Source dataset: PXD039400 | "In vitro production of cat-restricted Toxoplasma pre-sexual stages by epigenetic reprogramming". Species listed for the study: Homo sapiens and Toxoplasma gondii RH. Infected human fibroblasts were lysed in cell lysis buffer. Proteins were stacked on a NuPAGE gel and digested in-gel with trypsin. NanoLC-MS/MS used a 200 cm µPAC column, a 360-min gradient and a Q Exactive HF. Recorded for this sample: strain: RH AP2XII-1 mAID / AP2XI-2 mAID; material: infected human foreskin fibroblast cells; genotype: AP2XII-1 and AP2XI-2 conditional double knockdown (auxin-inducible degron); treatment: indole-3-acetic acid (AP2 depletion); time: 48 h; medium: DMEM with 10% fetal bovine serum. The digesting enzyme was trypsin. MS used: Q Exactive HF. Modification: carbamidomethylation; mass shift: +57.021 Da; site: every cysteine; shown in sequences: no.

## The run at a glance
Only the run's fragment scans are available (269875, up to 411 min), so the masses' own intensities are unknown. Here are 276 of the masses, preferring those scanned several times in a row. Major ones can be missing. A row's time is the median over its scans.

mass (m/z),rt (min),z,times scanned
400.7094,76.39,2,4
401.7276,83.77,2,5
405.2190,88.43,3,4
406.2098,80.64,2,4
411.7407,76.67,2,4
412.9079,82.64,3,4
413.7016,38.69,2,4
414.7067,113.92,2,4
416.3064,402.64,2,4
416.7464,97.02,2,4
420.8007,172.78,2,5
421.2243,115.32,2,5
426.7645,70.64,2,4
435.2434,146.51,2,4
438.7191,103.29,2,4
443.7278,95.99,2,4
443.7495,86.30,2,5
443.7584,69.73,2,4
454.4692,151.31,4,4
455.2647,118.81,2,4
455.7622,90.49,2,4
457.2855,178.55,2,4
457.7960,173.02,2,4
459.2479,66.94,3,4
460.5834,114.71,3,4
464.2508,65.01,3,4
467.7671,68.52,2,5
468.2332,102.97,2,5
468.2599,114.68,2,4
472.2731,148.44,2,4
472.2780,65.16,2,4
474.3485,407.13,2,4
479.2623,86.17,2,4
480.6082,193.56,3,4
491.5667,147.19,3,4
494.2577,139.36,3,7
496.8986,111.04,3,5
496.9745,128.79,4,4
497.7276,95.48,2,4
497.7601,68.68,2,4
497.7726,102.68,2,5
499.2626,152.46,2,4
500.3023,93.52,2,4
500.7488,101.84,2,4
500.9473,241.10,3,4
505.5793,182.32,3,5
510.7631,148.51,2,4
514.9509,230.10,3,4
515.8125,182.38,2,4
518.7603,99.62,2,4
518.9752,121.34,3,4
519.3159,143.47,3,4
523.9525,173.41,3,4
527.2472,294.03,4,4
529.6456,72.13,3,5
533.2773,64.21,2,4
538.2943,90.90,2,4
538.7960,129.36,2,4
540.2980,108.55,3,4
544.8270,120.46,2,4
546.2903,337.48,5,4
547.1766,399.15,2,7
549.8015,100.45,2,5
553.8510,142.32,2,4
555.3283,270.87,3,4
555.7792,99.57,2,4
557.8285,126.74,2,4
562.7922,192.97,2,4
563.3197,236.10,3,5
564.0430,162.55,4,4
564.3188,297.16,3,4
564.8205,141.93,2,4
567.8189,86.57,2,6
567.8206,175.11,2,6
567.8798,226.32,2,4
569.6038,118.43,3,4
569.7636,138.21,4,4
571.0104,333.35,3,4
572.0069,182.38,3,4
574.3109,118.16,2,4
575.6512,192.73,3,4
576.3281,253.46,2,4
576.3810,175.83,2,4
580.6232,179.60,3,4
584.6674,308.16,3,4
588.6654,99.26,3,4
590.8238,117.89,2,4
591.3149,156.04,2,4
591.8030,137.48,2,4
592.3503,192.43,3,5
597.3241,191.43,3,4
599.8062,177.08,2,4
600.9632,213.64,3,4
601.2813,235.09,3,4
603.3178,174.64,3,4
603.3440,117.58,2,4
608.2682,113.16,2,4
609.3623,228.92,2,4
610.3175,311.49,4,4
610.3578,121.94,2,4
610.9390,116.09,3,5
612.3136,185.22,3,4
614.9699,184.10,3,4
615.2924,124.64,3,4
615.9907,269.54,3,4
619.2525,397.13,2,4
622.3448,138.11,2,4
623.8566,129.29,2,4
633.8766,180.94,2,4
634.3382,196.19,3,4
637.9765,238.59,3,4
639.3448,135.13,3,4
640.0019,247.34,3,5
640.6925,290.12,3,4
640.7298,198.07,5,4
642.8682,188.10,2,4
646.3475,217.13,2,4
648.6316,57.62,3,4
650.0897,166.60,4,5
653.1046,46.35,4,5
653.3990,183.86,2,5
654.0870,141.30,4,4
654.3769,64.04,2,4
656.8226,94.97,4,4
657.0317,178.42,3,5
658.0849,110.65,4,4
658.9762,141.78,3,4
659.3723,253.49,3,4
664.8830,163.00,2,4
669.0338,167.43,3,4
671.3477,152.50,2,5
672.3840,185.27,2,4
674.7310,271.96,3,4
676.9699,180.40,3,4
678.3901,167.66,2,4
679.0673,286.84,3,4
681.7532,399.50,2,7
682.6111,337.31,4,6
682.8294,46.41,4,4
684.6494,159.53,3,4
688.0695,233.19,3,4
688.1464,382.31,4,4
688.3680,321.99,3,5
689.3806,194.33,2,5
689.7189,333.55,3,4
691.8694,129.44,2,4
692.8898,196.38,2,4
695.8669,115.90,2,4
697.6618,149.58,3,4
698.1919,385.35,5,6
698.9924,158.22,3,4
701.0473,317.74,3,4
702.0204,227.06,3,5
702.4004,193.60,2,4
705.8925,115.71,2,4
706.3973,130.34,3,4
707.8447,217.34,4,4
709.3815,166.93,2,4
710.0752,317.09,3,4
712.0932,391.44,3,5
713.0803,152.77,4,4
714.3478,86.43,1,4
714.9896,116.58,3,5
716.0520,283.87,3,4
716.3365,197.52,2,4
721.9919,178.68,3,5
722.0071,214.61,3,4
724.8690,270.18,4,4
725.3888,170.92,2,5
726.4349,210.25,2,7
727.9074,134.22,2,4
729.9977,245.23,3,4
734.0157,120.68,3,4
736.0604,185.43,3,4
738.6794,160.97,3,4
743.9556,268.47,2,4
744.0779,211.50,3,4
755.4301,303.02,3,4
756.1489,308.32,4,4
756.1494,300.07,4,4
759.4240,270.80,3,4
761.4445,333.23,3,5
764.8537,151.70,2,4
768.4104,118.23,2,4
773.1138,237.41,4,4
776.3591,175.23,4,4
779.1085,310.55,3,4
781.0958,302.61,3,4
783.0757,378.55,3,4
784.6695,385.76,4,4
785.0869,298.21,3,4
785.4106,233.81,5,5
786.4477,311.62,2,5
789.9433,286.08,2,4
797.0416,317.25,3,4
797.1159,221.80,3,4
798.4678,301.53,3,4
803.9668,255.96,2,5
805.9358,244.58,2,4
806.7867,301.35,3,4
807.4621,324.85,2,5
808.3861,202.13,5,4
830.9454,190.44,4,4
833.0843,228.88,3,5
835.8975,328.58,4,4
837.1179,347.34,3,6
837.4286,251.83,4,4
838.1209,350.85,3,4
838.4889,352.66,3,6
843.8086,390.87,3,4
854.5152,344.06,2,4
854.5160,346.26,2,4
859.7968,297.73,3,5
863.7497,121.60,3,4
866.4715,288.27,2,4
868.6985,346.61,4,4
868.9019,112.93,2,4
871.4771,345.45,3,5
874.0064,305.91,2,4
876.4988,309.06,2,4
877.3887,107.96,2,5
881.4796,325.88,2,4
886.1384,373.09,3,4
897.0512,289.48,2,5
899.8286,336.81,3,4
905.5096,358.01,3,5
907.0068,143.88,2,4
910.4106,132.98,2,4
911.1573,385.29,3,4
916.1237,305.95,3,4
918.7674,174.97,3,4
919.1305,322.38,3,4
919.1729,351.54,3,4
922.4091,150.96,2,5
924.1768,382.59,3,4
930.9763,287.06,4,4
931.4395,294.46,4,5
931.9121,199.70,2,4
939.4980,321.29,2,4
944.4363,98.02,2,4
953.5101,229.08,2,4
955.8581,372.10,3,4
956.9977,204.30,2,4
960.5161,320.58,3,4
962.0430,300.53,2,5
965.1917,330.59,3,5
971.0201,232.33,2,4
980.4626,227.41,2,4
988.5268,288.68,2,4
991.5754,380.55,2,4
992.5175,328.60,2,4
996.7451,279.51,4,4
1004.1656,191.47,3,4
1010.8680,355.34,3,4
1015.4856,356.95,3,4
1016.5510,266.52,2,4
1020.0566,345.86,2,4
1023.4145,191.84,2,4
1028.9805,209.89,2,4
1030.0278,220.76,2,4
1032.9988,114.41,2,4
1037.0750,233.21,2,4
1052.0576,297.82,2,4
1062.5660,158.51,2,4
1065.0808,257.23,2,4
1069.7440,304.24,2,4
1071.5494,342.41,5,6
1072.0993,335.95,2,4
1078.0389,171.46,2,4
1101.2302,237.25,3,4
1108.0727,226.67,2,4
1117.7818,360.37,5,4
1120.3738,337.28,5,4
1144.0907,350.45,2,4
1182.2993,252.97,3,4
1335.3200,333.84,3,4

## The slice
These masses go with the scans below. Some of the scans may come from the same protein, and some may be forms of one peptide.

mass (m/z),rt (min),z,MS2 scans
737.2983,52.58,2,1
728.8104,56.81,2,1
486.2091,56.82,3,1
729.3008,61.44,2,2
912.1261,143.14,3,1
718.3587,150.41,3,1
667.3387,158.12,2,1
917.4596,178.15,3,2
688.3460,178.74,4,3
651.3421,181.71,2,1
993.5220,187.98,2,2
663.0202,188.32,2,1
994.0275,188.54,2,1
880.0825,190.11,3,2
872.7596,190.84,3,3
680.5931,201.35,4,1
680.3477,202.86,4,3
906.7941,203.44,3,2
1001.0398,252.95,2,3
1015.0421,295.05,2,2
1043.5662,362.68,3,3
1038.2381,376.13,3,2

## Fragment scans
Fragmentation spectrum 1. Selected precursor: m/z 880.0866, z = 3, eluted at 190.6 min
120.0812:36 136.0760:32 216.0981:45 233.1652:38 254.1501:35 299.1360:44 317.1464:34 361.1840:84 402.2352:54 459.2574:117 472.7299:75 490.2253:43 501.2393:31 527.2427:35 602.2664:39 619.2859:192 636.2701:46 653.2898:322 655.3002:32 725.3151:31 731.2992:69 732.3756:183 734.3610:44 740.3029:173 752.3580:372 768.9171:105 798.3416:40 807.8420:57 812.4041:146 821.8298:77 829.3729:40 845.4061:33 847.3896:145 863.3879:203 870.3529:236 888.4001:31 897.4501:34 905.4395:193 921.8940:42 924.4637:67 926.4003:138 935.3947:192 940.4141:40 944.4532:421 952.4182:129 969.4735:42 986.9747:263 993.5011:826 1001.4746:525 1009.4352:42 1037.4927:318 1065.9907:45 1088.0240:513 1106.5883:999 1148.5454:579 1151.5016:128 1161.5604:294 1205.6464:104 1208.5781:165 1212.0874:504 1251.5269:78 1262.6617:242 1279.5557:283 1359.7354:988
Ion assignments: {"y9": 1106.5883, "y12": 1359.7354, "y8": 993.5011, "y19^2": 1088.0240, "y21^2": 1212.0874, "y6": 752.3580, "y5": 653.2898, "y18^2": 1037.4927, "y20^2": 1161.5604, "y17^2": 986.9747, "y11": 1262.6617, "y7-NH3": 863.3879, "y16^2": 905.4395, "y10": 1205.6464, "y3": 361.1840, "y5-NH3": 636.2701, "b2": 216.0981, "b3-H2O": 299.1360, "y4": 490.2253, "b7": 829.3729, "imm. F": 120.0812, "int. PGV": 254.1501, "b3": 317.1464, "imm. Y": 136.0760}
Candidates, best first:
* SQTFTTYADNQPGVLIQVYEGER with a sodium ion in place of a proton (+21.982 Da) (unlocalised) 0.90
Source protein: Heat shock protein 70, putative (BN1205_021100, A0A0F7V4M1, Toxoplasma gondii)

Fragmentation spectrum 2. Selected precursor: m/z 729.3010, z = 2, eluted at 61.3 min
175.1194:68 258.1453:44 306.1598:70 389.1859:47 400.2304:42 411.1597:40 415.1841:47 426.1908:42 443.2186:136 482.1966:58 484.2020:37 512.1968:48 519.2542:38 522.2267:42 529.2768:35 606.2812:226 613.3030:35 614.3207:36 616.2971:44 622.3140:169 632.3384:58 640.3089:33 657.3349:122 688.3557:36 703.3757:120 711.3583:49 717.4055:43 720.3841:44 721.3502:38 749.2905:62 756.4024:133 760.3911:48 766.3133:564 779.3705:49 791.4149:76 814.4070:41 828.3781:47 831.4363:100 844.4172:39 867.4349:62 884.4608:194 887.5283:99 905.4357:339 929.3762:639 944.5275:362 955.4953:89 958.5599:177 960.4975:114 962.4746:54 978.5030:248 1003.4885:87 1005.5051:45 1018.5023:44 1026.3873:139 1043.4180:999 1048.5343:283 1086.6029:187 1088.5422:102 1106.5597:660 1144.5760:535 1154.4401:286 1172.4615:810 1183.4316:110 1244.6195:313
Ion assignments: {"y7": 1043.4180, "y8": 1172.4615, "y6": 929.3762, "y5": 766.3133, "y4": 606.2812, "y7-NH3": 1026.3873, "y3": 443.2186, "y2": 306.1598, "y1": 175.1194, "y5-NH3": 749.2905, "b5-NH3": 512.1968, "b4": 415.1841, "a3": 258.1453, "y3-NH3": 426.1908}
Candidates, best first:
* N(deam)GLENYCYHMR 0.95
Source protein: Heat shock protein 70, putative (BN1205_021100, A0A0F7V4M1, Toxoplasma gondii)

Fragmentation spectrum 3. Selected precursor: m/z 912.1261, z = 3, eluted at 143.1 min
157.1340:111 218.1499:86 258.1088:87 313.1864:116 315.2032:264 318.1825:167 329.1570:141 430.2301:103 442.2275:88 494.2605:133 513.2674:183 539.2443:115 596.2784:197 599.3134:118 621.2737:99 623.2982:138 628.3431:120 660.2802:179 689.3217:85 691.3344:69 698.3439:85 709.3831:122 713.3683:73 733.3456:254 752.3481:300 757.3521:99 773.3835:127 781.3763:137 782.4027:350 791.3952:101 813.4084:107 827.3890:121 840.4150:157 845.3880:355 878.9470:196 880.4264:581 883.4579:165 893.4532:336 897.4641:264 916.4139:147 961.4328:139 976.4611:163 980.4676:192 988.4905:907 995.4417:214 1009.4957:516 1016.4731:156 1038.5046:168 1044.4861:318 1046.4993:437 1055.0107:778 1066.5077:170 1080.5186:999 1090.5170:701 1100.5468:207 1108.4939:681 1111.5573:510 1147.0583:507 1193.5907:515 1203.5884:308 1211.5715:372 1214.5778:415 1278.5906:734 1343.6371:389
Ion assignments: {"y9": 1080.5186, "y16-H2O^2": 988.4905, "y17^2": 1055.0107, "y7": 880.4264, "y8": 1009.4957, "y10": 1193.5907, "y18^2": 1111.5573, "y19^2": 1147.0583, "y17-NH3^2": 1046.4993, "y20^2": 1211.5715, "y13^2": 782.4027, "y6": 752.3481, "b5": 513.2674, "y5": 623.2982, "y4": 494.2605, "y13-H2O^2": 773.3835, "b3": 313.1864, "a2": 157.1340, "b4": 442.2275, "int. QE": 258.1088, "y2": 218.1499, "b12-H2O^2": 698.3439}
Candidates, best first:
* AIQEALDW(ox)LDKNQLAEKEEFEAK 0.70
Source protein: Heat shock protein 70, putative (BN1205_021100, A0A0F7V4M1, Toxoplasma gondii), if the peptide is right

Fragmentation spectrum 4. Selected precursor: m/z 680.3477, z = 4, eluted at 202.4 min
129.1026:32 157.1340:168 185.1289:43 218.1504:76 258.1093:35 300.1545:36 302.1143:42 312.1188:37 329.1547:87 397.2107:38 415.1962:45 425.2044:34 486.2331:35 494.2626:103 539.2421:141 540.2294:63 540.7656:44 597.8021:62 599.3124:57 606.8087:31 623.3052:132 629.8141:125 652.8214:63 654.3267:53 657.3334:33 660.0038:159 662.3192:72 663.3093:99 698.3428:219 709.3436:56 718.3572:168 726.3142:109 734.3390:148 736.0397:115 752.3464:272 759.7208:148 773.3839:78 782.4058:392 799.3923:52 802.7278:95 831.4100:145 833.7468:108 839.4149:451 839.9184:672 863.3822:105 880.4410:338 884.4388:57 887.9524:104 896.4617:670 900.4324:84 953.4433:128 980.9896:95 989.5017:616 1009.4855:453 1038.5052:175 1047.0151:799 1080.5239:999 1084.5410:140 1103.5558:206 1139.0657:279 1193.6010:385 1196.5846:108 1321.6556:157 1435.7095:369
Ion assignments: {"y9": 1080.5239, "y17^2": 1047.0151, "y14^2": 839.9184, "y15^2": 896.4617, "y16^2": 989.5017, "y8": 1009.4855, "y13^2": 782.4058, "y10": 1193.6010, "y12": 1435.7095, "y7": 880.4410, "y19^2": 1139.0657, "y6": 752.3464, "y17^3": 698.3428, "y18^2": 1103.5558, "y17-NH3^2": 1038.5052, "a2": 157.1340, "y12^2": 718.3572, "y16^3": 660.0038, "y11": 1321.6556, "y19^3": 759.7208, "y6-H2O": 734.3390, "y14-NH3^2": 831.4100, "y5": 623.3052, "y18^3": 736.0397, "y15-NH3^2": 887.9524, "y4": 494.2626, "y16-NH3^2": 980.9896, "y20^3": 802.7278, "y2": 218.1504, "y11-NH3^2": 652.8214, "int. LDW": 415.1962, "y9^2": 540.7656, "b2": 185.1289, "int. DW": 302.1143, "int. ALD": 300.1545, "int. QE": 258.1093, "int. ALDW": 486.2331, "b4-NH3": 425.2044, "y1-H2O": 129.1026}
Candidates, best first:
* AIQEALDWLDKNQLAEKEEFEAK 0.99
Source protein: Heat shock protein 70, putative (BN1205_021100, A0A0F7V4M1, Toxoplasma gondii)

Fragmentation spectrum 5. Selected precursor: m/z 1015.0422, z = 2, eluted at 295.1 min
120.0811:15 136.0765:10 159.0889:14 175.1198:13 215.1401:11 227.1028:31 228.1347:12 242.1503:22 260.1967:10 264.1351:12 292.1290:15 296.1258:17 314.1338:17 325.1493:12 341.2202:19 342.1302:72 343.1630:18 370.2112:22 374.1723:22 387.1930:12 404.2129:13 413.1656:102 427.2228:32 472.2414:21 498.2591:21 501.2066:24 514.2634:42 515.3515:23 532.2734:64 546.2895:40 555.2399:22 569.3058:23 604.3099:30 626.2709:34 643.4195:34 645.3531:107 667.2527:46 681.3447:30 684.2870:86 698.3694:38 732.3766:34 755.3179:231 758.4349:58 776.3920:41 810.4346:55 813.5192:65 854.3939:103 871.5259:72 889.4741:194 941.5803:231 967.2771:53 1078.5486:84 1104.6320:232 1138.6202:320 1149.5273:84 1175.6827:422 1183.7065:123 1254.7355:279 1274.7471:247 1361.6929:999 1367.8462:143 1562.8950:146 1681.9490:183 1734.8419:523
Ion assignments: {"y12": 1175.6827, "y13": 1274.7471, "y11": 1104.6320, "y10": 941.5803, "b7": 755.3179, "b8": 854.3939, "int. PDEA": 413.1656, "b6": 684.2870, "int. PDE": 342.1302, "y8": 813.5192, "b6-NH3": 667.2527, "y6": 643.4195, "y5": 515.3515, "b5": 555.2399, "int. AVA": 242.1503, "int. AAVQ": 370.2112, "b3": 343.1630, "int. AYG": 292.1290, "b3-H2O": 325.1493, "imm. Y": 136.0765, "y2": 260.1967}
Candidates, best first:
* (fo)-SINPDEAVAYGAAVQAAILK 0.85
Source protein: Heat shock protein 70, putative (BN1205_021100, A0A0F7V4M1, Toxoplasma gondii)

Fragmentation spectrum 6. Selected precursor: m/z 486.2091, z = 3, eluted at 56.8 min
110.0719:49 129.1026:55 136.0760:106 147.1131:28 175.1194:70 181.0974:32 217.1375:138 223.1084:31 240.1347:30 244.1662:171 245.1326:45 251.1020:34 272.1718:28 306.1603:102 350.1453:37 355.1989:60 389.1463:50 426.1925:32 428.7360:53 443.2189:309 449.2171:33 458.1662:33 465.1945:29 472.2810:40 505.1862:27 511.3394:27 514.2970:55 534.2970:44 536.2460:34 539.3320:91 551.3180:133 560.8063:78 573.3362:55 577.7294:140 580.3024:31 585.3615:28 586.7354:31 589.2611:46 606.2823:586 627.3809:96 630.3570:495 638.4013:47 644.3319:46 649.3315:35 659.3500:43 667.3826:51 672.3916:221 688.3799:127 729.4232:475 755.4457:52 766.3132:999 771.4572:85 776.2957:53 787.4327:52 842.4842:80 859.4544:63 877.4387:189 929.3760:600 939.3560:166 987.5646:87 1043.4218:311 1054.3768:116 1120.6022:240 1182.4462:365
Compared with scan 2, the neutral mass is about 0.98 Da lighter. Recurring here: scan 2's y1, y2, y3, y4, y5, y6 and y7.
Ion assignments: {"y5": 766.3132, "y6": 929.3760, "y4": 606.2823, "y7": 1043.4218, "y3": 443.2189, "y8-H2O^2": 577.7294, "imm. Y": 136.0760, "y2": 306.1603, "y1": 175.1194, "imm. H": 110.0719, "y4-NH3": 589.2611, "y3-NH3": 426.1925, "y8^2": 586.7354, "y6^2": 465.1945}
Candidates, best first:
* NGLENYCYHMR 0.99
Source protein: Heat shock protein 70, putative (BN1205_021100, A0A0F7V4M1, Toxoplasma gondii)
Apparently also in the isolation window: KPLPDHVSIVEPK/3 at m/z 486.95, with y1 147.1131, y2 244.1662, y4 472.2810, b5 551.3180, y5 585.3615, y6 672.3916, b6 688.3799, y7 771.4572, b9 987.5646, y10 1120.6022

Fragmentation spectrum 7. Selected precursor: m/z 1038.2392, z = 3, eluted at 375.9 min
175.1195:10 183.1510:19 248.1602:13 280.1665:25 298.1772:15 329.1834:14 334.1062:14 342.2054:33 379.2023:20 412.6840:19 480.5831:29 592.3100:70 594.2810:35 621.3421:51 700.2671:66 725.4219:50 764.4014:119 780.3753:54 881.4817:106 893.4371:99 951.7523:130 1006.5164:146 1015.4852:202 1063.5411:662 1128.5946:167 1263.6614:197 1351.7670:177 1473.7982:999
Ion assignments: {"y15": 1473.7982, "y11": 1063.5411, "y13": 1263.6614, "b11": 1128.5946, "y10": 1006.5164, "y8": 764.4014, "y9": 893.4371, "y6": 592.3100, "int. PLS-H2O": 280.1665, "y3": 379.2023, "int. PLS": 298.1772, "y2": 248.1602}
Candidates, best first:
* GVTSSQVQDLLLLDVAPLSLGLETAGGVMTK 0.90
Source protein: Heat shock protein 70, putative (BN1205_021100, A0A0F7V4M1, Toxoplasma gondii)

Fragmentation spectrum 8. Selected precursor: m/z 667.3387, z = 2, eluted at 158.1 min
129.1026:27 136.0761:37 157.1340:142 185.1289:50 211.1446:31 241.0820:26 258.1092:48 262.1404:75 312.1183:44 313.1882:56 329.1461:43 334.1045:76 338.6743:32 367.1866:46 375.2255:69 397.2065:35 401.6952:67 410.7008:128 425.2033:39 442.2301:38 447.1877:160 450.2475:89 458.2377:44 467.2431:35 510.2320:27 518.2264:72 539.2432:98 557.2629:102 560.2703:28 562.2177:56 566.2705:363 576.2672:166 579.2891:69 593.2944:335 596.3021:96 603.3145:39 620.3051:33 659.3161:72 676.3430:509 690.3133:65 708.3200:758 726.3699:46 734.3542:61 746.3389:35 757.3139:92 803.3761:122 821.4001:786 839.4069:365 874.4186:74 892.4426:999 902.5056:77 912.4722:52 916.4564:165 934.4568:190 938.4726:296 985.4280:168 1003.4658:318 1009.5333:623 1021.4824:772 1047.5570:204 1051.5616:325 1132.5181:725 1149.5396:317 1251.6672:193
Ion assignments: {"y7": 892.4426, "y6": 821.4001, "y8": 1021.4824, "y5": 708.3200, "y9-NH3": 1132.5181, "y9-H2O^2": 566.2705, "y4": 593.2944, "y8-H2O": 1003.4658, "y9": 1149.5396, "y4-NH3": 576.2672, "int. LDW(diox)": 447.1877, "a2": 157.1340, "int. DW(diox)": 334.1045, "y2": 262.1404, "int. ALDW(diox)": 518.2264, "y3": 375.2255, "y5-H2O": 690.3133, "int. DW(diox)LD": 562.2177, "b3": 313.1882, "b2": 185.1289, "int. QE": 258.1092, "int. QEA": 329.1461, "b4-NH3": 425.2033, "b4": 442.2301, "int. LDW(diox)L": 560.2703, "y1-H2O": 129.1026}
Candidates, best first:
* AIQEALDW(diox)LDK 0.90
Source protein: Heat shock protein 70, putative (BN1205_021100, A0A0F7V4M1, Toxoplasma gondii)

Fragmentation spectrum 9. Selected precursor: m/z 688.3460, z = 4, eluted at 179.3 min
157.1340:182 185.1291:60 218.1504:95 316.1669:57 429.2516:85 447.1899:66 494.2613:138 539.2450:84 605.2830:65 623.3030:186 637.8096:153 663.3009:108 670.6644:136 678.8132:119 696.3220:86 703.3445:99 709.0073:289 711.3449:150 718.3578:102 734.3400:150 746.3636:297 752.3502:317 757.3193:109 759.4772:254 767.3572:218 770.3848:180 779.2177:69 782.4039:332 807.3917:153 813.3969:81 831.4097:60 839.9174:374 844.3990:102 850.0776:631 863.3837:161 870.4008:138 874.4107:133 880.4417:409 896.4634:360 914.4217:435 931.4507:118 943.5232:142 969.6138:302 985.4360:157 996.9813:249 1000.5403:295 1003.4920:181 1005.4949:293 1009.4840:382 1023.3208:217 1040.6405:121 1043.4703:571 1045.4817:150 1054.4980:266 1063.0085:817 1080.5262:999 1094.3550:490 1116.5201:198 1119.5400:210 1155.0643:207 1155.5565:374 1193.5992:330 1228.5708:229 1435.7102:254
Relative to scan 4, this peptide measures about 31.99 Da heavier. Shared peaks include scan 4's y8, y9, y10, y12, y12^2, y13^2, y14^2 and y15^2. Moved by the same mass, divided by the ion's charge: that scan's y16^2 to 1005.4949, y16^3 to 670.6644, y17^2 to 1063.0085, y17^3 to 709.0073, y18^2 to 1119.5400.
Ion assignments: {"y9": 1080.5262, "y17^2": 1063.0085, "y7": 880.4417, "y8": 1009.4840, "y14^2": 839.9174, "y19^2 iso1": 1155.5565, "y15^2": 896.4634, "y13^2": 782.4039, "y10": 1193.5992, "y6": 752.3502, "y16^2": 1005.4949, "y17^3": 709.0073, "y17-NH3^2": 1054.4980, "y12": 1435.7102, "y16-NH3^2": 996.9813, "y18^2": 1119.5400, "y19^2": 1155.0643, "y5": 623.3030, "a2": 157.1340, "y19^3": 770.3848, "y6-H2O": 734.3400, "y4": 494.2613, "y16^3": 670.6644, "y12^2": 718.3578, "y2": 218.1504, "y20^3": 813.3969, "int. LDW(diox)": 447.1899, "b2": 185.1291, "y14-NH3^2": 831.4097}
Candidates, best first:
* AIQEALDW(diox)LDKNQLAEKEEFEAK 0.90
Source protein: Heat shock protein 70, putative (BN1205_021100, A0A0F7V4M1, Toxoplasma gondii)

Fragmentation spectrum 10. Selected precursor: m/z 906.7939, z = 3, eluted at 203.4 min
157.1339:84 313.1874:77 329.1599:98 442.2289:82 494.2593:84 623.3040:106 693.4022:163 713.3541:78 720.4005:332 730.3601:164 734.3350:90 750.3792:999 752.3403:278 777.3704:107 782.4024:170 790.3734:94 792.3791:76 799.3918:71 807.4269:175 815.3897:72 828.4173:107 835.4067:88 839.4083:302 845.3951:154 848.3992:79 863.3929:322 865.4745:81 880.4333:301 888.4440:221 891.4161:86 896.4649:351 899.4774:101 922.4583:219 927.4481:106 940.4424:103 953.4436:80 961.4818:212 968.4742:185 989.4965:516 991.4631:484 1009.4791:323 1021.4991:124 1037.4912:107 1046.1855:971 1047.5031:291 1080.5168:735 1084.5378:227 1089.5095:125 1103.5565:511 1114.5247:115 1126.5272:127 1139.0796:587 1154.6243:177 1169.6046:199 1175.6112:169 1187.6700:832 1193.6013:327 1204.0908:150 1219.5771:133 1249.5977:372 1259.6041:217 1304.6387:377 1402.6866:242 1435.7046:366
The same neutral mass as scan 4, in a different charge state. Recurring here: scan 4's y9, y10, y12, y13^2, y15^2, y16^2, y18^2 and y19^2.
Ion assignments: {"y9": 1080.5168, "y19^2": 1139.0796, "y16^2": 989.4965, "y18^2": 1103.5565, "y8-H2O": 991.4631, "y11-NH3": 1304.6387, "y12": 1435.7046, "y15^2": 896.4649, "y10": 1193.6013, "y8": 1009.4791, "y7": 880.4333, "y6": 752.3403, "y13^2": 782.4024, "b8": 927.4481, "y5": 623.3040, "y6-H2O": 734.3350, "y4": 494.2593, "a2": 157.1339, "b4": 442.2289, "b3": 313.1874}
Candidates, best first:
* AIQEALDWLDKNQLAEKEEFEAK 0.99
Source protein: Heat shock protein 70, putative (BN1205_021100, A0A0F7V4M1, Toxoplasma gondii)

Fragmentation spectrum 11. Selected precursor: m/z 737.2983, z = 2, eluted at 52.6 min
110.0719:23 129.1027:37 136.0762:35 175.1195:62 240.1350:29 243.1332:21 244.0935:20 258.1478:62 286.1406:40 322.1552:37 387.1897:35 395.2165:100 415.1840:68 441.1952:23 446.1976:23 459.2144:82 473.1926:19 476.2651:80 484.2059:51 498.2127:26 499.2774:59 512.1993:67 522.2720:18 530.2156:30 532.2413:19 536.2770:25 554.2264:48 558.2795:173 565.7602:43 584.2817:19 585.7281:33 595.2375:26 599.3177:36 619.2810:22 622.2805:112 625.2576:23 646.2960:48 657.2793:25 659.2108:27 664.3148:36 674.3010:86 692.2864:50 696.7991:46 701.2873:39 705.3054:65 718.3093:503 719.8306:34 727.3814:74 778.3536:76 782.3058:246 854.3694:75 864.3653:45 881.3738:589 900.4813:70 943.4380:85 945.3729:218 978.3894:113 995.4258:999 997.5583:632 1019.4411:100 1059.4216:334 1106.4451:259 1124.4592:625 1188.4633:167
Relative to scan 2, this peptide measures about 15.99 Da heavier. Shared peaks include that scan's b4 and y1. Moved by the same mass: that scan's y2 to 322.1552, y3 to 459.2144, y4 to 622.2805, y5 to 782.3058, y6 to 945.3729.
Ion assignments: {"y8-CH4SO": 1124.4592, "y6-CH4SO": 881.3738, "y5-CH4SO": 718.3093, "y7": 1059.4216, "y5": 782.3058, "y6": 945.3729, "y4-CH4SO": 558.2795, "y8": 1188.4633, "y4": 622.2805, "y3-CH4SO": 395.2165, "y3": 459.2144, "b4": 415.1840, "b5-NH3": 512.1993, "precursor-CH4SO^2": 705.3054, "y1": 175.1195, "a3": 258.1478, "b6": 692.2864, "b3": 286.1406, "y2": 322.1552, "a4": 387.1897, "imm. Y": 136.0762, "y8-H2O^2": 585.7281, "y7^2": 530.2156, "y7-CH4SO^2": 498.2127, "imm. H": 110.0719, "y6^2": 473.1926}
Candidates, best first:
* N(deam)GLENYCYHM(ox)R 0.98
Source protein: Heat shock protein 70, putative (BN1205_021100, A0A0F7V4M1, Toxoplasma gondii)

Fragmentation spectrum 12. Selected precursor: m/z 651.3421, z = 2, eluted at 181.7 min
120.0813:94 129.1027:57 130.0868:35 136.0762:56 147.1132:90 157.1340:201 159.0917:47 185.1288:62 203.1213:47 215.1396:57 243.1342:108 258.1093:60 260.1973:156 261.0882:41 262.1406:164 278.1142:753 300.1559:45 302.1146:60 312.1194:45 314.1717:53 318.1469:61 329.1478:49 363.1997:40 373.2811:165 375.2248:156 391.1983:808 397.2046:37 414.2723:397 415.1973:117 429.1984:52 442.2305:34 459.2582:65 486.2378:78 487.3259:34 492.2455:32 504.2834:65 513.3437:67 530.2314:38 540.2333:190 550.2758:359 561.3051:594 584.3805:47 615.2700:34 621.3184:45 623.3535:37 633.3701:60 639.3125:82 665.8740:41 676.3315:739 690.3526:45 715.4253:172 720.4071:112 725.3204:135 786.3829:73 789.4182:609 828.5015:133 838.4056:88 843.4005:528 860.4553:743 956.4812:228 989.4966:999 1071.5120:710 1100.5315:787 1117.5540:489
Relative to scan 8, the neutral mass is about 31.99 Da lighter. Shared peaks include that scan's b2, b4, y2 and y3. Moved by the same mass: scan 8's y4 to 561.3051, y5 to 676.3315, y6 to 789.4182, y7 to 860.4553, y8 to 989.4966.
Ion assignments: {"y8": 989.4966, "y9-NH3": 1100.5315, "y7": 860.4553, "y5": 676.3315, "y6": 789.4182, "y4": 561.3051, "y9": 1117.5540, "y9-H2O^2": 550.2758, "a2": 157.1340, "y2": 262.1406, "y3": 375.2248, "int. LDW": 415.1973, "y1": 147.1132, "int. ALDW": 486.2378, "b2": 185.1288, "int. QE": 258.1093, "int. DW": 302.1146, "y1-H2O": 129.1027, "int. EAL": 314.1717, "int. EALD": 429.1984, "int. QEA": 329.1478, "imm. W": 159.0917, "int. ALD": 300.1559, "y1-NH3": 130.0868, "b4": 442.2305}
Candidates, best first:
* AIQEALDWLDK 0.99
Source protein: Heat shock protein 70, putative (BN1205_021100, A0A0F7V4M1, Toxoplasma gondii)

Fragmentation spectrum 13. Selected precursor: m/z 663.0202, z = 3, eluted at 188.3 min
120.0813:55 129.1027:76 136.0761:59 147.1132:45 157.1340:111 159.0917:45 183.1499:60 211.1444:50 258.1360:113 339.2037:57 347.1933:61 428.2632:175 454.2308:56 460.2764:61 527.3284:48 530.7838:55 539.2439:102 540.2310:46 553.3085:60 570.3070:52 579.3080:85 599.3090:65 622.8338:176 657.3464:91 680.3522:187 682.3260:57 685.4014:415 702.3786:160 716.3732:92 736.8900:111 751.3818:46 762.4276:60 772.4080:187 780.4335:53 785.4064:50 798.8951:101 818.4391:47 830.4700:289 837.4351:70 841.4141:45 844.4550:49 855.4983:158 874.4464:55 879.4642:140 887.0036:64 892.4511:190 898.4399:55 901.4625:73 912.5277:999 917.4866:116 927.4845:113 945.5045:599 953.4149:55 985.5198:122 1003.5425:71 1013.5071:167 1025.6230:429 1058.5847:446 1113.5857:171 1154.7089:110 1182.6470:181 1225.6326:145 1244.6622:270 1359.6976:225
Ion assignments: {"y8": 945.5045, "y9": 1058.5847, "y7": 830.4700, "y10": 1244.6622, "y11": 1359.6976, "y15-NH3^2": 892.4511, "y13^2": 772.4080, "y11^2": 680.3522, "y10^2": 622.8338, "y6": 702.3786, "y8-H2O": 927.4845, "a2": 157.1340, "y12^2": 736.8900, "y1-H2O": 129.1027, "y3": 347.1933, "y4": 460.2764, "imm. W": 159.0917, "y1": 147.1132}
Candidates, best first:
* AIQEALDWLDKNQLAEK selected as M+2 0.98
Source protein: Heat shock protein 70, putative (BN1205_021100, A0A0F7V4M1, Toxoplasma gondii)

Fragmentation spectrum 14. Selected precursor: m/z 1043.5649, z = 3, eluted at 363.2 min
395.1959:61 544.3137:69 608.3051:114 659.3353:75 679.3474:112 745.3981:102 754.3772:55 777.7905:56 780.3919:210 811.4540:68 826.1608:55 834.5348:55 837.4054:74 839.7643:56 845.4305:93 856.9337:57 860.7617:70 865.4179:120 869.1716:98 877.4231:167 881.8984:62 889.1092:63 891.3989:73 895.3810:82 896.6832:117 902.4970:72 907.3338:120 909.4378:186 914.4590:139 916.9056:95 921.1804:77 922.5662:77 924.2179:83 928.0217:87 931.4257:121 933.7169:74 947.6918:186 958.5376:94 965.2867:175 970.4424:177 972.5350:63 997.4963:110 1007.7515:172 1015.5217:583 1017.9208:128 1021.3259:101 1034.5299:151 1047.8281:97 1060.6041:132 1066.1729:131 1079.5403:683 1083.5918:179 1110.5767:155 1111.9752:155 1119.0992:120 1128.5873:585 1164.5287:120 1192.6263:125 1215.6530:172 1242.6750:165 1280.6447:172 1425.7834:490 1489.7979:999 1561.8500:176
Against scan 7, this peptide measures about 15.98 Da heavier. Shared peaks include that scan's b11. Shifted by that mass: that scan's y8 to 780.3919, y11 to 1079.5403, y15 to 1489.7979.
Ion assignments: {"y15": 1489.7979, "y11": 1079.5403, "b11": 1128.5873, "y8": 780.3919, "y9": 909.4378, "y13-CH4SO": 1215.6530, "b11-H2O": 1110.5767, "y12": 1192.6263, "y6": 608.3051, "y7": 679.3474, "b10-H2O": 997.4963, "y15^2": 745.3981, "y9-CH4SO": 845.4305, "b7": 659.3353, "y3": 395.1959}
Candidates, best first:
* GVTSSQVQDLLLLDVAPLSLGLETAGGVM(ox)TK 0.90
Source protein: Heat shock protein 70, putative (BN1205_021100, A0A0F7V4M1, Toxoplasma gondii)

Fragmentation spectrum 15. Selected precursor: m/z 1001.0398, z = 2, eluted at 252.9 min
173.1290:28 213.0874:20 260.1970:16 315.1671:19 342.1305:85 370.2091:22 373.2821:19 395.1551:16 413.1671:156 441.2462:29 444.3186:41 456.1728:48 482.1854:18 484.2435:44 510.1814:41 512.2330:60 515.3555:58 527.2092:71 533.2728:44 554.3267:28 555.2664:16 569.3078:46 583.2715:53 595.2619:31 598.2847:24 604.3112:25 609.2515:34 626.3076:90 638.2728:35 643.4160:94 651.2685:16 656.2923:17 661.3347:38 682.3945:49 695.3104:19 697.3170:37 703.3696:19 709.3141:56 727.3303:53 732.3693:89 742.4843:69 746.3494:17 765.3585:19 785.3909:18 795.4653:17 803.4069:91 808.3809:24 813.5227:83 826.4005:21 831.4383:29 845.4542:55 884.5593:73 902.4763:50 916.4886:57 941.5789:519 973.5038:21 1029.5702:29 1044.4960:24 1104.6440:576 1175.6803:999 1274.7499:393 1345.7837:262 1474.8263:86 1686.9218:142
Compared with scan 5, the neutral mass is about 28.00 Da lighter. Shared peaks include scan 5's y2, y5, y6, y8, y10, y11, y12 and y13. Moved by the same mass: that scan's b3 to 315.1671, b6 to 656.2923, b7 to 727.3303, b8 to 826.4005.
Ion assignments: {"y12": 1175.6803, "y11": 1104.6440, "y10": 941.5789, "y13": 1274.7499, "y14": 1345.7837, "int. PDEA": 413.1671, "y17": 1686.9218, "y6": 643.4160, "y15": 1474.8263, "int. PDE": 342.1305, "y8": 813.5227, "y9": 884.5593, "y7": 742.4843, "int. PDEAV": 512.2330, "y5": 515.3555, "b7-H2O": 709.3141, "b7": 727.3303, "int. PDEAVA": 583.2715, "int. NPDE": 456.1728, "y4": 444.3186, "b6-H2O": 638.2728, "a2": 173.1290, "b8-H2O": 808.3809, "int. AAVQ": 370.2091, "b8": 826.4005, "int. PD": 213.0874, "b3": 315.1671, "y3": 373.2821, "b6": 656.2923, "y2": 260.1970}
Candidates, best first:
* SINPDEAVAYGAAVQAAILK 0.99
Source protein: Heat shock protein 70, putative (BN1205_021100, A0A0F7V4M1, Toxoplasma gondii)

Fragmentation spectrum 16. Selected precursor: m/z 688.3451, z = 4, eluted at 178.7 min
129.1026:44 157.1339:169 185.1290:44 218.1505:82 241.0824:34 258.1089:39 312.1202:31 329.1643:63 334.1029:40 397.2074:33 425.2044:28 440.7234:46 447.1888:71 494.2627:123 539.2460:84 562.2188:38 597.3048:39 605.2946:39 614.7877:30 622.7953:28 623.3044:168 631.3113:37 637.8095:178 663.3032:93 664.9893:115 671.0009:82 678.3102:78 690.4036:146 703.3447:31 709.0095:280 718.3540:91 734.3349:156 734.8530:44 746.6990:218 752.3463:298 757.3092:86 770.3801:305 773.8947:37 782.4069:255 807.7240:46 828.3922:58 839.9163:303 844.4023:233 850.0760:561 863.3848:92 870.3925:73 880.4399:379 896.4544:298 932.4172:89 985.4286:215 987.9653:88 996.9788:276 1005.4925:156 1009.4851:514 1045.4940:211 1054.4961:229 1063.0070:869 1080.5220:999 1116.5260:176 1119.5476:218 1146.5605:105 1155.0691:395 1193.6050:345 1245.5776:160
The same precursor as scan 9. The peaks in common include scan 9's y14^2, y15^2, y16^2, y17^2, y17^3, y18^2, y19^2 and y19^3.
Ion assignments: {"y9": 1080.5220, "y17^2": 1063.0070, "y8": 1009.4851, "y19^2": 1155.0691, "y7": 880.4399, "y10": 1193.6050, "y19^3": 770.3801, "y14^2": 839.9163, "y6": 752.3463, "y15^2": 896.4544, "y17^3": 709.0095, "y16-NH3^2": 996.9788, "y13^2": 782.4069, "y17-NH3^2": 1054.4961, "y18^2": 1119.5476, "y18^3": 746.6990, "a2": 157.1339, "y5": 623.3044, "y16^2": 1005.4925, "y6-H2O": 734.3349, "y4": 494.2627, "y19-NH3^2": 1146.5605, "y12^2": 718.3540, "y2": 218.1505, "int. LDW(diox)": 447.1888, "y7^2": 440.7234, "y1-H2O": 129.1026, "b2": 185.1290, "int. DW(diox)": 334.1029, "y10^2": 597.3048, "int. QE": 258.1089, "y5-H2O": 605.2946, "y13-NH3^2": 773.8947, "b4-NH3": 425.2044}
Candidates, best first:
* AIQEALDW(diox)LDKNQLAEKEEFEAK 0.90
Source protein: Heat shock protein 70, putative (BN1205_021100, A0A0F7V4M1, Toxoplasma gondii)

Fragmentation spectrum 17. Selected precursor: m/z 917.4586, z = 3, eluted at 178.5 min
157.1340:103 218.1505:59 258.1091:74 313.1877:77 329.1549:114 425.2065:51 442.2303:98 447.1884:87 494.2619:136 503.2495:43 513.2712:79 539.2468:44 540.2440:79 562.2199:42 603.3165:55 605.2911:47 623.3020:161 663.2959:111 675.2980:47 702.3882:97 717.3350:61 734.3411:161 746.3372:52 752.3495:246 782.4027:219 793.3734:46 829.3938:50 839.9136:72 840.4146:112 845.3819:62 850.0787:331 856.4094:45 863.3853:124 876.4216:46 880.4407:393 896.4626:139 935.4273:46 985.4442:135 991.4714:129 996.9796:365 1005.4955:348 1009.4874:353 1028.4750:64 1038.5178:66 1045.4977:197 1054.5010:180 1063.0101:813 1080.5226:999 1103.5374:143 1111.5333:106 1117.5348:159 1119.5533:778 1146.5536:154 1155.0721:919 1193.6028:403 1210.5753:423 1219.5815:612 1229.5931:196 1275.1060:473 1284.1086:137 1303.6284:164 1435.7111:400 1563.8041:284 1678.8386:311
Same neutral mass as scan 9, in a different charge state. The peaks in common include scan 9's y12, y13^2, y14^2, y15^2, y16^2, y17^2, y18^2 and y19^2.
Ion assignments: {"y9": 1080.5226, "y19^2": 1155.0721, "y17^2": 1063.0101, "y18^2": 1119.5533, "y20^2": 1219.5815, "y21-NH3^2": 1275.1060, "y10": 1193.6028, "y12": 1435.7111, "y7": 880.4407, "y16-NH3^2": 996.9796, "y8": 1009.4874, "y16^2": 1005.4955, "y14": 1678.8386, "y13": 1563.8041, "y6": 752.3495, "y13^2": 782.4027, "y5": 623.3020, "y6-H2O": 734.3411, "y19-NH3^2": 1146.5536, "y15^2": 896.4626, "y4": 494.2619, "y8-H2O": 991.4714, "y14^2 iso1": 840.4146, "a2": 157.1340, "b4": 442.2303, "int. LDW(diox)": 447.1884, "b5": 513.2712, "b3": 313.1877, "int. QE": 258.1091, "y14^2": 839.9136, "y2": 218.1505, "b4-NH3": 425.2065, "y5-H2O": 605.2911}
Candidates, best first:
* AIQEALDW(diox)LDKNQLAEKEEFEAK 0.90
Source protein: Heat shock protein 70, putative (BN1205_021100, A0A0F7V4M1, Toxoplasma gondii)

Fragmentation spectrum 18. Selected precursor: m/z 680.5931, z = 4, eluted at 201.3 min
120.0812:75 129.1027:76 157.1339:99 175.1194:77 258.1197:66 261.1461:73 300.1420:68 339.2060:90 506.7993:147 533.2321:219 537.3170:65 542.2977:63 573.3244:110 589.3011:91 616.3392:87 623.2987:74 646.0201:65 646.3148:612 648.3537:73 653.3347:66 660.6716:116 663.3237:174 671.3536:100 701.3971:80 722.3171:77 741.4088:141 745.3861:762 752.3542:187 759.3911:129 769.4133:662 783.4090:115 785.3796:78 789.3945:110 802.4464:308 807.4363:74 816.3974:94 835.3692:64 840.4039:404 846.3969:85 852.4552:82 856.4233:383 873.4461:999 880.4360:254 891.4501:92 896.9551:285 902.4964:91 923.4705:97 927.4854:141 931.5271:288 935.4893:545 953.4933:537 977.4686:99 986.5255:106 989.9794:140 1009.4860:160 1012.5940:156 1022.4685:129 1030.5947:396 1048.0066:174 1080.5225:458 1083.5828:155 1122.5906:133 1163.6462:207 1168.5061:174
Compared with scan 4, the neutral mass is about 0.98 Da heavier. Recurring here: that scan's y5, y6, y7, y8 and y9. Shifted by that mass, divided by the ion's charge: scan 4's y14^2 to 840.4039, y15^2 to 896.9551, y16^2 to 989.9794.
Ion assignments: {"y9": 1080.5225, "y14^2": 840.4039, "y15^2": 896.9551, "y7": 880.4360, "y6": 752.3542, "y8": 1009.4860, "y16^2": 989.9794, "a2": 157.1339, "y1-H2O": 129.1027, "imm. F": 120.0812, "y5": 623.2987}
Candidates, best first:
* AIQEALDWLDKN(deam)QLAEKEEFEAK 0.80
* AIQEALDWLDKNQ(deam)LAEKEEFEAK 0.05
Source protein: Heat shock protein 70, putative (BN1205_021100, A0A0F7V4M1, Toxoplasma gondii)

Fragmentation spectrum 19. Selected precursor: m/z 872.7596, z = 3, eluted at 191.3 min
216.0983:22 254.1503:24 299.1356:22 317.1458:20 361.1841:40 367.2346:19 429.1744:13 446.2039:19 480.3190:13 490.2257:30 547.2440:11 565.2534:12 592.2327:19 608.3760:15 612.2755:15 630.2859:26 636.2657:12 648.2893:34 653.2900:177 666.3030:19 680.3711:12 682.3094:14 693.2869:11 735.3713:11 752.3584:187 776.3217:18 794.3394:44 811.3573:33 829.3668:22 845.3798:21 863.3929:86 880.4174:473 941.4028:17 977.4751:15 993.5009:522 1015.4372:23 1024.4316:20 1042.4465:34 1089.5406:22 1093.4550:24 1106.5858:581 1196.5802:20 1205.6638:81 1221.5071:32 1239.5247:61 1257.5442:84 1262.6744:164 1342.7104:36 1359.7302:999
Compared with scan 1, this peptide measures about 21.98 Da lighter. Recurring here: scan 1's y4, y5, y6, y8, y9, y10, y11 and y12.
Ion assignments: {"y12": 1359.7302, "y9": 1106.5858, "y8": 993.5009, "y7": 880.4174, "y6": 752.3584, "y5": 653.2900, "y11": 1262.6744, "y7-NH3": 863.3929, "b11": 1257.5442, "y10": 1205.6638, "b11-H2O": 1239.5247, "y3": 361.1841, "y12-NH3": 1342.7104, "b7-H2O": 811.3573, "y4": 490.2257, "int. PGV": 254.1503, "b9": 1015.4372, "b2": 216.0983, "b7": 829.3668, "b3-H2O": 299.1356, "b3": 317.1458, "b4-H2O": 446.2039, "int. PGVL": 367.2346, "int. PGVLIQ": 608.3760, "int. ADNQ": 429.1744, "int. PGVLI": 480.3190, "y12^2": 680.3711, "y5-NH3": 636.2657}
Candidates, best first:
* SQTFTTYADNQPGVLIQVYEGER 0.99
Source protein: Heat shock protein 70, putative (BN1205_021100, A0A0F7V4M1, Toxoplasma gondii)

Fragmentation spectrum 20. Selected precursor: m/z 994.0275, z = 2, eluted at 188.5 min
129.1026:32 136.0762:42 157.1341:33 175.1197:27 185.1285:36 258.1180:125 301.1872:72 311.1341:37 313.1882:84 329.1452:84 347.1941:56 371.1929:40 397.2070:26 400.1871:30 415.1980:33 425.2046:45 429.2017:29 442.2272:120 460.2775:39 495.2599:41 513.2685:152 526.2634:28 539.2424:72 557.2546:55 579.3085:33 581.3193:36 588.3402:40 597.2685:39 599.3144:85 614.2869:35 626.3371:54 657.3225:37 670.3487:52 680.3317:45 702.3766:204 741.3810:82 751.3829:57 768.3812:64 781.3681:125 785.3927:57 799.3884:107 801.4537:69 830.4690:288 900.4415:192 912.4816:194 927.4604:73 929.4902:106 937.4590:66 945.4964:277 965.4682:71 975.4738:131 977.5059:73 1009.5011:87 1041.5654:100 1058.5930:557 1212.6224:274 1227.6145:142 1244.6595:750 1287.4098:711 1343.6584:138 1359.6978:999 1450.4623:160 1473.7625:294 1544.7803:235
Ion assignments: {"y11": 1359.6978, "y10": 1244.6595, "y9": 1058.5930, "y7": 830.4690, "y8": 945.4964, "y6": 702.3766, "b5": 513.2685, "b4": 442.2272, "y9-NH3": 1041.5654, "int. QEA": 329.1452, "b3": 313.1882, "b7": 741.3810, "b8": 927.4604, "y3": 347.1941, "b4-NH3": 425.2046, "b5-H2O": 495.2599, "int. IQE": 371.1929, "y5": 588.3402, "y4": 460.2775, "int. QEA-H2O": 311.1341, "b2": 185.1285, "a2": 157.1341, "int. LDW": 415.1980, "y1-H2O": 129.1026, "int. EALD": 429.2017}
Candidates, best first:
* AIQEALDWLDKNQLAEK selected as M+2 0.99
Source protein: Heat shock protein 70, putative (BN1205_021100, A0A0F7V4M1, Toxoplasma gondii)

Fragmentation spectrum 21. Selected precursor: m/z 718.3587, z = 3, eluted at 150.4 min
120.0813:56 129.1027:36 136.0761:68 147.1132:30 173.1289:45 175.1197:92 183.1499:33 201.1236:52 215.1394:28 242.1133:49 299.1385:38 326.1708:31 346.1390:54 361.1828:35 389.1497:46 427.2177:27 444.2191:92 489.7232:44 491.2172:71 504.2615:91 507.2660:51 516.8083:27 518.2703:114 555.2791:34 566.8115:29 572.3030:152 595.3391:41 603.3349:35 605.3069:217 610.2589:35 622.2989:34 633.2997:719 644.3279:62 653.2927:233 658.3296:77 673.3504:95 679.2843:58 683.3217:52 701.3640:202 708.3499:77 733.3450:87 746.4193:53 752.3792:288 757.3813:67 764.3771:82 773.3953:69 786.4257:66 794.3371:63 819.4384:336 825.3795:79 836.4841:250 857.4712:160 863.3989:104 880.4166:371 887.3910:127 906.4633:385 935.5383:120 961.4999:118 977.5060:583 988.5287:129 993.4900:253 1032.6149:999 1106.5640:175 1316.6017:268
Against scan 19, the neutral mass is about 463.20 Da lighter. Shared peaks include that scan's y3, y5, y7, y8 and y9. Shifted by that mass: scan 19's b11 to 794.3371 (b7 here).
Ion assignments: {"y7": 880.4166, "y8": 993.4900, "y5": 653.2927, "y9": 1106.5640, "y7-NH3": 863.3989, "y1": 175.1197, "imm. Y": 136.0761, "b7": 794.3371, "y3": 361.1828, "y10^2": 603.3349}
Candidates, best first:
* TTYADNQPGVLIQVYEGER 0.80
Source protein: Heat shock protein 70, putative (BN1205_021100, A0A0F7V4M1, Toxoplasma gondii), if the peptide is right

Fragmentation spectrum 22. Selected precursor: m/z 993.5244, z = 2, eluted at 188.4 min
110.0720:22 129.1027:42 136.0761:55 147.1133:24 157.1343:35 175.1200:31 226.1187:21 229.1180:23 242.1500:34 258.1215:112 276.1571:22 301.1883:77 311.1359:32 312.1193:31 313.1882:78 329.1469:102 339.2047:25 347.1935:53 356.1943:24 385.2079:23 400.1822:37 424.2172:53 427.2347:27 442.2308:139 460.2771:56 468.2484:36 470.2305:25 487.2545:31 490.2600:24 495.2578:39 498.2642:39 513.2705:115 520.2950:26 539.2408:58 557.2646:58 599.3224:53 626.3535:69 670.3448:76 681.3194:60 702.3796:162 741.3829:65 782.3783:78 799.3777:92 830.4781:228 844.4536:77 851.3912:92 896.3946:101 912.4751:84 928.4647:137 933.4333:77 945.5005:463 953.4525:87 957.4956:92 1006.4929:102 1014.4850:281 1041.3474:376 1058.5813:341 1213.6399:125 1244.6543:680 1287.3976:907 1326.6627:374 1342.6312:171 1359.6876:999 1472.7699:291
Ion assignments: {"y11": 1359.6876, "y10": 1244.6543, "y8": 945.5005, "y9": 1058.5813, "y12": 1472.7699, "y7": 830.4781, "y6": 702.3796, "b4": 442.2308, "y8-NH3": 928.4647, "b5": 513.2705, "int. QEA": 329.1469, "y16^2": 957.4956, "b3": 313.1882, "b6": 626.3535, "b7": 741.3829, "y4": 460.2771, "y3": 347.1935, "b4-H2O": 424.2172, "y1-H2O": 129.1027, "b5-H2O": 495.2578, "a2": 157.1343, "int. IQ": 242.1500, "int. QEA-H2O": 311.1359, "y1": 147.1133, "int. NQL": 356.1943, "int. LD": 229.1180, "y2": 276.1571}
Candidates, best first:
* AIQEALDWLDKNQLAEK selected as M+1 0.99
Source protein: Heat shock protein 70, putative (BN1205_021100, A0A0F7V4M1, Toxoplasma gondii)

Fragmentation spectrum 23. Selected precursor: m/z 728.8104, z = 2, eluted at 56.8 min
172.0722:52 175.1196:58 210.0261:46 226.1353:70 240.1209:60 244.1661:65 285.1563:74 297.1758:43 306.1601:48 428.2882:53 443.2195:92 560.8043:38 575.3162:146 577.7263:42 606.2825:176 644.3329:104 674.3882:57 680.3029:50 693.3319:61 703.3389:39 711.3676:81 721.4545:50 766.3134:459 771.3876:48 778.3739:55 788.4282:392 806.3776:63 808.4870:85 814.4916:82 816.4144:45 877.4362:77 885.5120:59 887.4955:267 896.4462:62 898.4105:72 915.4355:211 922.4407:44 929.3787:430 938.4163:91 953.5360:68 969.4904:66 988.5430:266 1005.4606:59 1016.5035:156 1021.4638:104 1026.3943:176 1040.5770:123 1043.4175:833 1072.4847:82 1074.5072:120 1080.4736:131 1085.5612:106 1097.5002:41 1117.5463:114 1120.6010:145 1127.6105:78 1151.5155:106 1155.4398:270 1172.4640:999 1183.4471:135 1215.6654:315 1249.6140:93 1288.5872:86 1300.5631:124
Same neutral mass as scan 6, in a different charge state and at about the same time. Recurring here: scan 6's y1, y2, y3, y4, y5, y6 and y7.
Ion assignments: {"y8": 1172.4640, "y7": 1043.4175, "y5": 766.3134, "y6": 929.3787, "y8-NH3": 1155.4398, "y4": 606.2825, "y7-NH3": 1026.3943, "y3": 443.2195, "b3": 285.1563, "y1": 175.1196, "b2": 172.0722, "y2": 306.1601, "y8-H2O^2": 577.7263}
Candidates, best first:
* NGLENYCYHMR 0.99
Source protein: Heat shock protein 70, putative (BN1205_021100, A0A0F7V4M1, Toxoplasma gondii)

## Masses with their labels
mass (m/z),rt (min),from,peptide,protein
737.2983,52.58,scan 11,N(deam)GLENYCYHM(ox)R,"Heat shock protein 70, putative (A0A0F7V4M1)"
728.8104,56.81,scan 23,NGLENYCYHMR,"Heat shock protein 70, putative (A0A0F7V4M1)"
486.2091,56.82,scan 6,NGLENYCYHMR,"Heat shock protein 70, putative (A0A0F7V4M1)"
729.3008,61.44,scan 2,N(deam)GLENYCYHMR,"Heat shock protein 70, putative (A0A0F7V4M1)"
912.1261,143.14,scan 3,AIQEALDW(ox)LDKNQLAEKEEFEAK (uncertain),"Heat shock protein 70, putative (A0A0F7V4M1), if the peptide is right"
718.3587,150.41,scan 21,TTYADNQPGVLIQVYEGER (uncertain),"Heat shock protein 70, putative (A0A0F7V4M1), if the peptide is right"
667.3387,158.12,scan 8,AIQEALDW(diox)LDK,"Heat shock protein 70, putative (A0A0F7V4M1)"
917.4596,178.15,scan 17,AIQEALDW(diox)LDKNQLAEKEEFEAK,"Heat shock protein 70, putative (A0A0F7V4M1)"
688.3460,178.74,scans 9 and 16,AIQEALDW(diox)LDKNQLAEKEEFEAK,"Heat shock protein 70, putative (A0A0F7V4M1)"
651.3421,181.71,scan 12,AIQEALDWLDK,"Heat shock protein 70, putative (A0A0F7V4M1)"
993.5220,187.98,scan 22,AIQEALDWLDKNQLAEK selected as M+1,"Heat shock protein 70, putative (A0A0F7V4M1)"
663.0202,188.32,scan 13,AIQEALDWLDKNQLAEK selected as M+2,"Heat shock protein 70, putative (A0A0F7V4M1)"
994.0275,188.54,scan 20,AIQEALDWLDKNQLAEK selected as M+2,"Heat shock protein 70, putative (A0A0F7V4M1)"
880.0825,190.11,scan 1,"SQTFTTYADNQPGVLIQVYEGER plus a sodium ion in place of a proton (+21.982 Da), site not determined","Heat shock protein 70, putative (A0A0F7V4M1)"
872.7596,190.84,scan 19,SQTFTTYADNQPGVLIQVYEGER,"Heat shock protein 70, putative (A0A0F7V4M1)"
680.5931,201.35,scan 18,AIQEALDWLDKN(deam)QLAEKEEFEAK (site uncertain),"Heat shock protein 70, putative (A0A0F7V4M1)"
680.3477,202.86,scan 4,AIQEALDWLDKNQLAEKEEFEAK,"Heat shock protein 70, putative (A0A0F7V4M1)"
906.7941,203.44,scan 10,AIQEALDWLDKNQLAEKEEFEAK,"Heat shock protein 70, putative (A0A0F7V4M1)"
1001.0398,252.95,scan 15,SINPDEAVAYGAAVQAAILK,"Heat shock protein 70, putative (A0A0F7V4M1)"
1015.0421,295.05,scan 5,(fo)-SINPDEAVAYGAAVQAAILK,"Heat shock protein 70, putative (A0A0F7V4M1)"
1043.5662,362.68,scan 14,GVTSSQVQDLLLLDVAPLSLGLETAGGVM(ox)TK,"Heat shock protein 70, putative (A0A0F7V4M1)"
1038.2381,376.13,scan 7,GVTSSQVQDLLLLDVAPLSLGLETAGGVMTK,"Heat shock protein 70, putative (A0A0F7V4M1)"

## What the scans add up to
- Scans 1, 2, 4, 5, 6, 7, 8, 9, 10, 11, 12, 13, 14, 15, 16, 17, 18, 19, 20, 22 and 23: 7 peptides of Heat shock protein 70, putative (BN1205_021100, A0A0F7V4M1, Toxoplasma gondii). These scans cover residues 364-414, 427-449, 542-552 and 575-597 of its 667 residues. Scans 3 and 21 may belong here too.